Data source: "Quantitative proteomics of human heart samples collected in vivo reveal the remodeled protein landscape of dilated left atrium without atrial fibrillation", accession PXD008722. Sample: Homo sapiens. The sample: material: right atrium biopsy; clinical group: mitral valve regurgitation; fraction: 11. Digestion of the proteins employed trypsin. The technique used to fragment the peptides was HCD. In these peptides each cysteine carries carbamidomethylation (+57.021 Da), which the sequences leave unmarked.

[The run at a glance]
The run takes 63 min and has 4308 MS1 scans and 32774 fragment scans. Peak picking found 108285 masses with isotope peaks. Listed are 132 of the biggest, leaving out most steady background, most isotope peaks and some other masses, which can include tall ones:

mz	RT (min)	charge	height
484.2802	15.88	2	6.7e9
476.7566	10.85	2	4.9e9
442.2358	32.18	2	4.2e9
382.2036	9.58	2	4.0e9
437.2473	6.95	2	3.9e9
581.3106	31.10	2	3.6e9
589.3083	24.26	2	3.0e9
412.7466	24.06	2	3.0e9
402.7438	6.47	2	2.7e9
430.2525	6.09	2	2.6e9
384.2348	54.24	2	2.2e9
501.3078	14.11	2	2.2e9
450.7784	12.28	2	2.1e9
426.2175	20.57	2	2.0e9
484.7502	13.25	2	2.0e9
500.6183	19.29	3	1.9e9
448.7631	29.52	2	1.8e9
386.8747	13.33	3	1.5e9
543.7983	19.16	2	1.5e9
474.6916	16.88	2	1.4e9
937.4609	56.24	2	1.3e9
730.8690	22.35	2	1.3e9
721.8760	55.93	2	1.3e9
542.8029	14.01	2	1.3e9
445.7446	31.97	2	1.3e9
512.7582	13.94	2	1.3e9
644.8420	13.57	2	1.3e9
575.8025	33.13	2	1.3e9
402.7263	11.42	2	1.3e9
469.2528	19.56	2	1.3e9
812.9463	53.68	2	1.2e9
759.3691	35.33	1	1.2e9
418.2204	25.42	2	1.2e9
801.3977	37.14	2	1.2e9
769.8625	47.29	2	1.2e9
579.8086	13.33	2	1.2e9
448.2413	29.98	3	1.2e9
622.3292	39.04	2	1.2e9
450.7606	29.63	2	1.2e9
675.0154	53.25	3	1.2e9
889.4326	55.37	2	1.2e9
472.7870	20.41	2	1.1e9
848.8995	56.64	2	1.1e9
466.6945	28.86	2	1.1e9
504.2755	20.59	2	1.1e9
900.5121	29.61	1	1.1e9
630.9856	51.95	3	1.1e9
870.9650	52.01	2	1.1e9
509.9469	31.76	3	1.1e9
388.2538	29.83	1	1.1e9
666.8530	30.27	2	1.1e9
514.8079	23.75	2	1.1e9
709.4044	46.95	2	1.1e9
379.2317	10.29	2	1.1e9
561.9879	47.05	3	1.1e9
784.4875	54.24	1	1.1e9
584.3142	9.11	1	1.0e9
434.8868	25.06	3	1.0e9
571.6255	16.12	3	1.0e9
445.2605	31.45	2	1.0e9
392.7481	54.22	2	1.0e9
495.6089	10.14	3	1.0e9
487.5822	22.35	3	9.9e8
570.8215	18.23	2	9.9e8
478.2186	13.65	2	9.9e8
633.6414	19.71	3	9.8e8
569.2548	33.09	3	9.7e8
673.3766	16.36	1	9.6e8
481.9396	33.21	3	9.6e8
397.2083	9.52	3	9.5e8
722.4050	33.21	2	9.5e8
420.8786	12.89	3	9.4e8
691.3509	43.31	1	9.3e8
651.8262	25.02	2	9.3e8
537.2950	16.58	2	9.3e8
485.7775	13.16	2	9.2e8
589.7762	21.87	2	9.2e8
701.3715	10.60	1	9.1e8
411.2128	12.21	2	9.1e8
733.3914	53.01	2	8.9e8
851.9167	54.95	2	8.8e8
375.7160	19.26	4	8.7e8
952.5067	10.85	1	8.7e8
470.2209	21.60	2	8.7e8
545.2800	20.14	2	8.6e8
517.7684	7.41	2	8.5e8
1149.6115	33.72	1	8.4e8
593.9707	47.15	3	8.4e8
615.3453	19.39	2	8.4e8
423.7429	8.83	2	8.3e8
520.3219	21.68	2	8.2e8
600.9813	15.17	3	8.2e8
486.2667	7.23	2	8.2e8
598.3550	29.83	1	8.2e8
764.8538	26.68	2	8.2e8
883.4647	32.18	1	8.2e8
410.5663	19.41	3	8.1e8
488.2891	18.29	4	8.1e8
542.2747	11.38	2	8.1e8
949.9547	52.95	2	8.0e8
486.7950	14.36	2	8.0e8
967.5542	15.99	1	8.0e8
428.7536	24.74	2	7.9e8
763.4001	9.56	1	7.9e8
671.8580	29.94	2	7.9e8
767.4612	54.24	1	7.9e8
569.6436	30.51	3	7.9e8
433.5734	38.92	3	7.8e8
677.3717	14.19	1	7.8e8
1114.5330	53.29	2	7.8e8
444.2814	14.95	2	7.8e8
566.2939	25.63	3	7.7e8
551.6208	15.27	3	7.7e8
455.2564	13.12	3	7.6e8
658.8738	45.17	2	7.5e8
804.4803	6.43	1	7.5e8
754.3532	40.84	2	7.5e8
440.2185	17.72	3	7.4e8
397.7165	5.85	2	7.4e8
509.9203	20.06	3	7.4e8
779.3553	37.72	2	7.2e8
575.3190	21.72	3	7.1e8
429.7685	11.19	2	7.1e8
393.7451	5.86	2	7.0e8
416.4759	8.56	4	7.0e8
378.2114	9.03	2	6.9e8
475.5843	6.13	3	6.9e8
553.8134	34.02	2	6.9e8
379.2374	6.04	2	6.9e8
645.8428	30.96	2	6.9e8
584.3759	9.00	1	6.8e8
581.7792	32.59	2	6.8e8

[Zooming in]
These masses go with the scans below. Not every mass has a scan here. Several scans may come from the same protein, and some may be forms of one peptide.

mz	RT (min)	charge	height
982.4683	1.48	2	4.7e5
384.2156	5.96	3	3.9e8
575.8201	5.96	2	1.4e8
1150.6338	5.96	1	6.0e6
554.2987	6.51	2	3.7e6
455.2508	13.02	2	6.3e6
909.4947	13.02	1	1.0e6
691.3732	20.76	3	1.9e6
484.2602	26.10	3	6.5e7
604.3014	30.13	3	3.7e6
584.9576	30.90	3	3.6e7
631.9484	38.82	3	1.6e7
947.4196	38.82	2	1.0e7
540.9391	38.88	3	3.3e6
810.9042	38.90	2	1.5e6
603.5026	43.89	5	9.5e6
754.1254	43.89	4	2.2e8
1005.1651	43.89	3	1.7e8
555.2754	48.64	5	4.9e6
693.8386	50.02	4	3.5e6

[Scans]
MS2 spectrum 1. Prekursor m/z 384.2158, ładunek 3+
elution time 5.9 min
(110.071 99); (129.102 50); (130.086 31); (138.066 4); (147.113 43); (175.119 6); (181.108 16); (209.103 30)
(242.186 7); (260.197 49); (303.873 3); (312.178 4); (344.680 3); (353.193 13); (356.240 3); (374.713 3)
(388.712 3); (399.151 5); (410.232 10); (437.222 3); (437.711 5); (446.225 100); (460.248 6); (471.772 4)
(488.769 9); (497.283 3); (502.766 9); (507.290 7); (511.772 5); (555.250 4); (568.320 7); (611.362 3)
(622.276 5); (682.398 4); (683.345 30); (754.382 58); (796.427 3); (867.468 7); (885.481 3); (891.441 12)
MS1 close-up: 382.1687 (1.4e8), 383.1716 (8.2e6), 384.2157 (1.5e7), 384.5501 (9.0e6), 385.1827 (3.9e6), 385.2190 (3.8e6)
Ion assignments:
y1 147.113
y2 260.197
y8++ 471.772
y9++ 507.290
b2 209.103
b6++ 353.193
b7++ 388.712
b8 891.441
b8++ 446.225
b9++ 502.766
y1-H2O 129.102
y1-NH3 130.086
y2-H2O 242.186
y7-H2O 796.427
b6-NH3++ 344.680
b8-H2O++ 437.222
b8-NH3++ 437.711
a2 181.108
internal-AKR 356.240
internal-PDAD 399.151
internal-KRPD 497.283
immonium H 110.071
Peptide matches:
1. HAKRPDADLK, probability 99%
Source protein: Calnexin (CANX, P27824)

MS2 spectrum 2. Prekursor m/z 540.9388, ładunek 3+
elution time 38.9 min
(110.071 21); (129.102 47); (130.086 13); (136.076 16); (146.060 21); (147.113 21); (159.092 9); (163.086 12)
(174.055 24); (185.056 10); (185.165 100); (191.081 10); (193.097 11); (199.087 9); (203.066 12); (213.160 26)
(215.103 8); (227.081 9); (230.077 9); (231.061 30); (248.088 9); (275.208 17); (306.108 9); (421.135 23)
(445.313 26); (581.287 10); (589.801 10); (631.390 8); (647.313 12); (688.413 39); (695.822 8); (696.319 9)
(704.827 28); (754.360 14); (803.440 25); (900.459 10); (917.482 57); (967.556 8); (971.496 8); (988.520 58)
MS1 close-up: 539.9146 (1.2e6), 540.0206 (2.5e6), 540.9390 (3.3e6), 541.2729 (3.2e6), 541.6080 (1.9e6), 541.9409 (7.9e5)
Ion assignments:
y1 147.113
y2 275.208
y4 445.313
y5 631.390
y6 688.413
y7 803.440
y8 917.482
y9 988.520
y10++ 589.801
y11++ 647.313
y12++ 704.827
y13++ 754.360
b2 213.160
y1-H2O 129.102
y1-NH3 130.086
y8-NH3 900.459
y9-NH3 971.496
y10-NH3++ 581.287
y12-H2O++ 695.822
y12-NH3++ 696.319
a2 185.165
internal-DD-CO 203.066
internal-VD 215.103
internal-ND 230.077
internal-DD 231.061
internal-DW[Trp->Kynurenin] 306.108
internal-DDW[Trp->Kynurenin] 421.135
immonium W 159.092
Peptide matches:
1. IVDDW[Trp->Kynurenin]ANDGWGLKK, probability 90%
Source protein: Calnexin (CANX, P27824)

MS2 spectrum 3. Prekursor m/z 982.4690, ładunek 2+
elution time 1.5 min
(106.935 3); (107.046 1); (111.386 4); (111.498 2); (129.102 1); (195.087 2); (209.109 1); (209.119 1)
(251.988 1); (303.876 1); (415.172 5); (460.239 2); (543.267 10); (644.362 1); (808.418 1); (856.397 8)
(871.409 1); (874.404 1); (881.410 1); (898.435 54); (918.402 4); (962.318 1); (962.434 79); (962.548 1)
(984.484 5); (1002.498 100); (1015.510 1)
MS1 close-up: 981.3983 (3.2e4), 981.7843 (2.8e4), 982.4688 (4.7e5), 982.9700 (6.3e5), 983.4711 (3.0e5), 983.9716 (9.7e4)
Ion assignments: no assignments
Peptide matches: no reliable match

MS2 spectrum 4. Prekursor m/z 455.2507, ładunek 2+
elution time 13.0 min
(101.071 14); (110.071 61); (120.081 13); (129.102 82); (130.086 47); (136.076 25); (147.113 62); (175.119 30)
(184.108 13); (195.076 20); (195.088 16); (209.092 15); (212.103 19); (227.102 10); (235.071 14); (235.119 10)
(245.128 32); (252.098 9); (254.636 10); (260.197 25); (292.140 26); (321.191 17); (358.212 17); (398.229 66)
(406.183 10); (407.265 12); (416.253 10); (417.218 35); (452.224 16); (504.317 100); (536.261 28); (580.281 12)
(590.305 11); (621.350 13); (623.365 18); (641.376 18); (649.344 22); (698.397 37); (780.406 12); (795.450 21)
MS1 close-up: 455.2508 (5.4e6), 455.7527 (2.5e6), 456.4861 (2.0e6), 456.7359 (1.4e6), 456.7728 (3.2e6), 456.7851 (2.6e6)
Ion assignments:
y1 147.113
y2 260.197
y3 407.265
y4 504.317
y5 641.376
y5++ 321.191
y6 698.397
y7 795.450
y7++ 398.229
b2 212.103
b4 406.183
y1-H2O 129.102
y1-NH3 130.086
b2-NH3 195.076
b3-NH3 252.098
a2 184.108
internal-GH 195.088
internal-HP 235.119
internal-PF 245.128
internal-PGH 292.140
internal-PFI 358.212
internal-PGHPF 536.261
internal-PGHPFI 649.344
immonium H 110.071
immonium F 120.081
Peptide matches:
1. NPGHPFIK, probability 99%
Source protein: Creatine kinase S-type, mitochondrial (CKMT2, P17540) (or a close relative)

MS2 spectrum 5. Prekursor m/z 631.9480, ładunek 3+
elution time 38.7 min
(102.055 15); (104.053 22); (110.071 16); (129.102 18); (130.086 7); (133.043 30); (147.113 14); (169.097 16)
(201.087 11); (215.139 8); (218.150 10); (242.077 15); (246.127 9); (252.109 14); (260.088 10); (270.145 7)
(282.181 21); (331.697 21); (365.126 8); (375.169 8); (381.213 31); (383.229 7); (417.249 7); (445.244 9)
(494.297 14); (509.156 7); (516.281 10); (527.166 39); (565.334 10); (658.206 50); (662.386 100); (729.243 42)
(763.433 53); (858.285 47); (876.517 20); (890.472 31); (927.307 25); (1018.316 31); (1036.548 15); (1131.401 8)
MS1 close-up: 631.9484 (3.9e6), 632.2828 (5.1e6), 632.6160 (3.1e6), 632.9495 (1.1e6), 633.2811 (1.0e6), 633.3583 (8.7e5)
Ion assignments:
y1 147.113
y2 218.150
y3 381.213
y4 494.297
y5 565.334
y6 662.386
y6++ 331.697
y7 763.433
y8 876.517
y9 1036.548
b2 252.109
b4 527.166
b5 658.206
b6 729.243
b6++ 365.126
b7 858.285
b8 1018.316
b9 1131.401
y1-H2O 129.102
y1-NH3 130.086
b4-H2O 509.156
internal-PA 169.097
internal-AE 201.087
internal-LT 215.139
internal-TPA 270.145
internal-PAI 282.181
internal-CLT 375.169
internal-LTPA 383.229
internal-PAIY 445.244
internal-PAIYA 516.281
immonium E 102.055
immonium M 104.053
immonium H 110.071
immonium C(cam) 133.043
Peptide matches:
1. HNN[Deamidated]CMAECLTPAIYAK, probability 95%
Source protein: Creatine kinase S-type, mitochondrial (CKMT2, P17540)

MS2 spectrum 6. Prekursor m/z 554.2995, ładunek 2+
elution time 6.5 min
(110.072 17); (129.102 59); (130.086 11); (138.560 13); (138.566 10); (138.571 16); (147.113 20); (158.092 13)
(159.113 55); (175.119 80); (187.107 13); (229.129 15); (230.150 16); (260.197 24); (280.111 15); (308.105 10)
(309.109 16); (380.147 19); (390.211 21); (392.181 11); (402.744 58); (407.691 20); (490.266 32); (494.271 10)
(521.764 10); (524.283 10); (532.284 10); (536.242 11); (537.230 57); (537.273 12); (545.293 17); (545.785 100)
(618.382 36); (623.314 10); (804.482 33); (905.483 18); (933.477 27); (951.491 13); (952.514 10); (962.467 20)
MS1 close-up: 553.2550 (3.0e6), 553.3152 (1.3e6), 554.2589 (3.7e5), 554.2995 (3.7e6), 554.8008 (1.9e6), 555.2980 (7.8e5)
Ion assignments:
y1 175.119
y4 494.271
y5 623.314
y6++ 390.211
b8 933.477
y1-NH3 158.092
y2-NH3 229.129
y8-NH3 962.467
a8 905.483
precursor-H2O++ 545.293
precursor-NH3++ 545.785
Peptide matches:
1. KAERETFAR, probability 99%
Source protein: Large ribosomal subunit protein mL52 (MRPL52, Q86TS9)

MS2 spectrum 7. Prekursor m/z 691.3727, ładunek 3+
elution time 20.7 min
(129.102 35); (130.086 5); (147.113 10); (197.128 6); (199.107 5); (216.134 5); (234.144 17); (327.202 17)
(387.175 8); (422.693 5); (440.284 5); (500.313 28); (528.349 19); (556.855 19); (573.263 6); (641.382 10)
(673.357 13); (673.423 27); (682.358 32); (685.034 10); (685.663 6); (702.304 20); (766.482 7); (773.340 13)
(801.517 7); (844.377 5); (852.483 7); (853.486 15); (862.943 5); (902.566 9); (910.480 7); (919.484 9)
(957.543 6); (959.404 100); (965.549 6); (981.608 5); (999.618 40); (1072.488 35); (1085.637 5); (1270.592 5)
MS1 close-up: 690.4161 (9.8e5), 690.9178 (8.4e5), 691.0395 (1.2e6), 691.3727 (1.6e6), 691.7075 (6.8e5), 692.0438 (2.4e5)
Ion assignments:
y1 147.113
y2 234.144
y6 673.423
y7 801.517
y8 902.566
y9 999.618
y9++ 500.313
y10++ 556.855
b5 573.263
b6 702.304
b7 773.340
b7++ 387.175
b8 844.377
b8++ 422.693
b9 959.404
b10 1072.488
b12 1270.592
b16++ 862.943
b17++ 919.484
y1-H2O 129.102
y1-NH3 130.086
y2-H2O 216.134
y9-H2O 981.608
b17-H2O++ 910.480
precursor-H2O+++ 685.034
internal-PT 199.107
internal-PTK 327.202
internal-LPTK 440.284
Peptide matches:
1. RSAEEEAADLPTKPTKISK picked at isotope +1, probability 99%
Source protein: PEST proteolytic signal-containing nuclear protein (PCNP, Q8WW12)

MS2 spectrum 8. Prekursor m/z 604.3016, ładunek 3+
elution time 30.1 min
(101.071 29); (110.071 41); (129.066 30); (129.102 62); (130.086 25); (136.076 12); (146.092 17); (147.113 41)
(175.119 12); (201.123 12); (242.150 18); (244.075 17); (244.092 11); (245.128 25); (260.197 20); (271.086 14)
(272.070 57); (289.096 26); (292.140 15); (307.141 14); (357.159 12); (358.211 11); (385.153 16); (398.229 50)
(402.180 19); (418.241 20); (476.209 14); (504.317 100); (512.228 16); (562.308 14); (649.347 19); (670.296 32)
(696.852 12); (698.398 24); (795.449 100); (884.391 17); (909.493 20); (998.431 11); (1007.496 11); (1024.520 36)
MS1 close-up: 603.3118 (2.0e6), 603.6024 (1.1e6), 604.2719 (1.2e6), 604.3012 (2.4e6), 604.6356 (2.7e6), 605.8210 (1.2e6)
Relative to scan 4, the neutral mass is about 901.40 Da heavier. The peaks in common include that scan's y1, y2, y4, y6, y7 and y7++.
Ion assignments:
y1 147.113
y2 260.197
y4 504.317
y6 698.398
y7 795.449
y7++ 398.229
y8 909.493
y9 1024.520
b2 289.096
b3 402.180
y1-H2O 129.102
y1-NH3 130.086
y9-NH3 1007.496
y13-NH3++ 696.852
b2-H2O 271.086
b2-NH3 272.070
b3-NH3 385.153
b4-H2O 512.228
b6-H2O 670.296
b8-H2O 884.391
b9-H2O 998.431
a1 101.071
internal-IQ 242.150
internal-PF 245.128
internal-PGH 292.140
internal-PFI 358.211
internal-PGHPFI 649.347
immonium H 110.071
Peptide matches:
1. QCIQTGVDNPGHPFIK, probability 99%
Source protein: Creatine kinase S-type, mitochondrial (CKMT2, P17540) (or a close relative)

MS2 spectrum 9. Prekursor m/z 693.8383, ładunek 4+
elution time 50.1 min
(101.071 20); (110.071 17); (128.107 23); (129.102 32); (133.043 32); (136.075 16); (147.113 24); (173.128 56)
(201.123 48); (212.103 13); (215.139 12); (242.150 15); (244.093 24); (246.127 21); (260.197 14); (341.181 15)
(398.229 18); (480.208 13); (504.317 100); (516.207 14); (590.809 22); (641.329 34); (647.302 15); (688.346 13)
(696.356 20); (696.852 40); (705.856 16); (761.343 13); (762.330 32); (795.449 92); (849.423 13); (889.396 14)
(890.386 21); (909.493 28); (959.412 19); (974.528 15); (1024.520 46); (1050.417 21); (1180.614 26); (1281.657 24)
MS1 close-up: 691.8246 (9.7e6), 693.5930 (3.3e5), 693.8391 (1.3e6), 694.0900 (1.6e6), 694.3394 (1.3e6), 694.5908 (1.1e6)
Against scan 8, the neutral mass is about 961.44 Da heavier. Shared peaks include that scan's y1, y2, y4, y7, y7++, y8 and y9.
Ion assignments:
y1 147.113
y2 260.197
y4 504.317
y7 795.449
y7++ 398.229
y8 909.493
y9 1024.520
y11 1180.614
y11++ 590.809
y12 1281.657
y12++ 641.329
b2 201.123
y1-H2O 129.102
y13-H2O++ 696.356
y13-NH3++ 696.852
a2 173.128
internal-NP 212.103
internal-TL 215.139
internal-IQ 242.150
internal-DQ 244.093
internal-PN[Deamidated]GYTL 647.302
immonium Q 101.071
immonium H 110.071
immonium C(cam) 133.043
immonium Y 136.075
Peptide matches:
1. VTPN[Deamidated]GYTLDQCIQTGVDNPGHPFIK, probability 55%
2. VTPNGYTLDQCIQ[Deamidated]TGVDNPGHPFIK, probability 30%
3. VTPNGYTLDQ[Deamidated]CIQTGVDNPGHPFIK, probability 5%
The peaks do not settle the modification site.
Source protein: Creatine kinase S-type, mitochondrial (CKMT2, P17540)

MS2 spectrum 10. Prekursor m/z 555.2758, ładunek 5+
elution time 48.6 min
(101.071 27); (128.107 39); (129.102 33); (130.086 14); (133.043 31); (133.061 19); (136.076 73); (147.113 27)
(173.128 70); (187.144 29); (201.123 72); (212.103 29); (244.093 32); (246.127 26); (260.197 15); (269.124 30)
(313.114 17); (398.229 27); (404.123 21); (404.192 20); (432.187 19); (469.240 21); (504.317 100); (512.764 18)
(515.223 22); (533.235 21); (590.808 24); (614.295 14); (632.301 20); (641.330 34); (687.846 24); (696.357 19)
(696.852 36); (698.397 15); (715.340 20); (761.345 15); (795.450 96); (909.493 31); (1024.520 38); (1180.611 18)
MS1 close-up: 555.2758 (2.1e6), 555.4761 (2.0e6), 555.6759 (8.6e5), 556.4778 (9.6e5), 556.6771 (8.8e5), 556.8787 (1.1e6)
Ion assignments:
y1 147.113
y2 260.197
y4 504.317
y6 698.397
y7 795.450
y7++ 398.229
y8 909.493
y9 1024.520
y9++ 512.764
y11 1180.611
y11++ 590.808
y12++ 641.330
b2 201.123
b5 469.240
b6 632.301
y1-H2O 129.102
y1-NH3 130.086
y13-H2O++ 696.357
y13-NH3++ 696.852
b6-H2O 614.295
b7-H2O 715.340
a2 173.128
internal-PN 212.103
internal-DQ 244.093
internal-PNG 269.124
internal-DQC 404.123
internal-PNGY 432.187
internal-PNGYT 533.235
immonium Q 101.071
immonium C(cam) 133.043
immonium Y 136.076
Peptide matches:
1. VTPNGYTLDQCIQTGVDNPGHPFIK picked at isotope +1, probability 99%
Source protein: Creatine kinase S-type, mitochondrial (CKMT2, P17540)

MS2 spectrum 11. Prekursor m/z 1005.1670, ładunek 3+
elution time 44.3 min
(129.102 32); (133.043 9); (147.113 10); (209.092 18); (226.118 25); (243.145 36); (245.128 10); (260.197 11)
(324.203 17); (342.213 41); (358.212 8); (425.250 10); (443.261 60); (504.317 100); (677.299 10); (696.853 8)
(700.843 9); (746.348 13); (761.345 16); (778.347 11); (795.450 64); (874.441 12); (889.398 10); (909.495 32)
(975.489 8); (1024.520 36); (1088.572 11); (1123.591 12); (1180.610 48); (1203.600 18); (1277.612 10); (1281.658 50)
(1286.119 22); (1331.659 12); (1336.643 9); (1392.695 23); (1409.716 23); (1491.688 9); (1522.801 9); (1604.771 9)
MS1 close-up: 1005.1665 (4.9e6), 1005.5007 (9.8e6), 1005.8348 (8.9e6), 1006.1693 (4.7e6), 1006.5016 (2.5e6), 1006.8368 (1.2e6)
Relative to scan 8, the neutral mass is about 1202.60 Da heavier. Recurring here: that scan's y1, y2, y4, y7, y8 and y9. Moved by the same mass: scan 8's b2 to 1491.688 (b13 here), b3 to 1604.771 (b14 here).
Ion assignments:
y1 147.113
y2 260.197
y4 504.317
y7 795.450
y8 909.495
y9 1024.520
y10 1123.591
y11 1180.610
y12 1281.658
y13 1409.716
y14 1522.801
y23++ 1286.119
y24++ 1336.643
b2 243.145
b3 342.213
b4 443.261
b8 874.441
b9 975.489
b10 1088.572
b11 1203.600
b12 1331.659
b13 1491.688
b13++ 746.348
b14 1604.771
y1-H2O 129.102
y13-NH3 1392.695
y13-NH3++ 696.853
y23-NH3++ 1277.612
b2-NH3 226.118
b3-H2O 324.203
b4-H2O 425.250
internal-PF 245.128
internal-PFI 358.212
immonium C(cam) 133.043
Peptide matches:
1. NKVTPNGYTLDQCIQTGVDNPGHPFIK, probability 99%
Source protein: Creatine kinase S-type, mitochondrial (CKMT2, P17540)

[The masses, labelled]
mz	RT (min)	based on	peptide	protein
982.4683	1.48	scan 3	no label	-
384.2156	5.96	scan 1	HAKRPDADLK	CANX
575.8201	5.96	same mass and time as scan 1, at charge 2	HAKRPDADLK	CANX
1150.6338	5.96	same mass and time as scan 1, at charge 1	HAKRPDADLK	CANX
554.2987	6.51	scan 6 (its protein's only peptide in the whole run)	KAERETFAR	MRPL52 (rests on one peptide)
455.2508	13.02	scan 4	NPGHPFIK	CKMT2 (or a close relative)
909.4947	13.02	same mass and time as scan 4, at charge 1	NPGHPFIK	CKMT2 (or a close relative)
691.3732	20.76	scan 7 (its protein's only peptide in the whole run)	RSAEEEAADLPTKPTKISK picked at isotope +1	PCNP (rests on one peptide)
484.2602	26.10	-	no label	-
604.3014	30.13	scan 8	QCIQTGVDNPGHPFIK	CKMT2 (or a close relative)
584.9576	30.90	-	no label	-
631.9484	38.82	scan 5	HNN[Deamidated]CMAECLTPAIYAK	CKMT2
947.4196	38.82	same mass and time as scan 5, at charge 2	HNN[Deamidated]CMAECLTPAIYAK	CKMT2
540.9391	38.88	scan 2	IVDDW[Trp->Kynurenin]ANDGWGLKK	CANX
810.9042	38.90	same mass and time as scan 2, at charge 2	IVDDW[Trp->Kynurenin]ANDGWGLKK	CANX
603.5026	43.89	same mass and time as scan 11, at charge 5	NKVTPNGYTLDQCIQTGVDNPGHPFIK	CKMT2
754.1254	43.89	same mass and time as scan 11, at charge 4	NKVTPNGYTLDQCIQTGVDNPGHPFIK	CKMT2
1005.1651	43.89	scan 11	NKVTPNGYTLDQCIQTGVDNPGHPFIK	CKMT2
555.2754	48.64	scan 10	VTPNGYTLDQCIQTGVDNPGHPFIK picked at isotope +1	CKMT2
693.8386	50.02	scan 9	VTPN[Deamidated]GYTLDQCIQTGVDNPGHPFIK (site uncertain)	CKMT2

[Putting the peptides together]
- Scans 1 and 2: 2 peptides of Calnexin (CANX, P27824). These scans cover residues 218-227 and 446-459 of its 592 residues.
- Scans 4, 5, 8, 9, 10 and 11: 5 peptides of Creatine kinase S-type, mitochondrial (CKMT2, P17540). These scans cover residues 60-75 and 78-104 of its 419 residues. 2 of the peptides could also come from a close relative.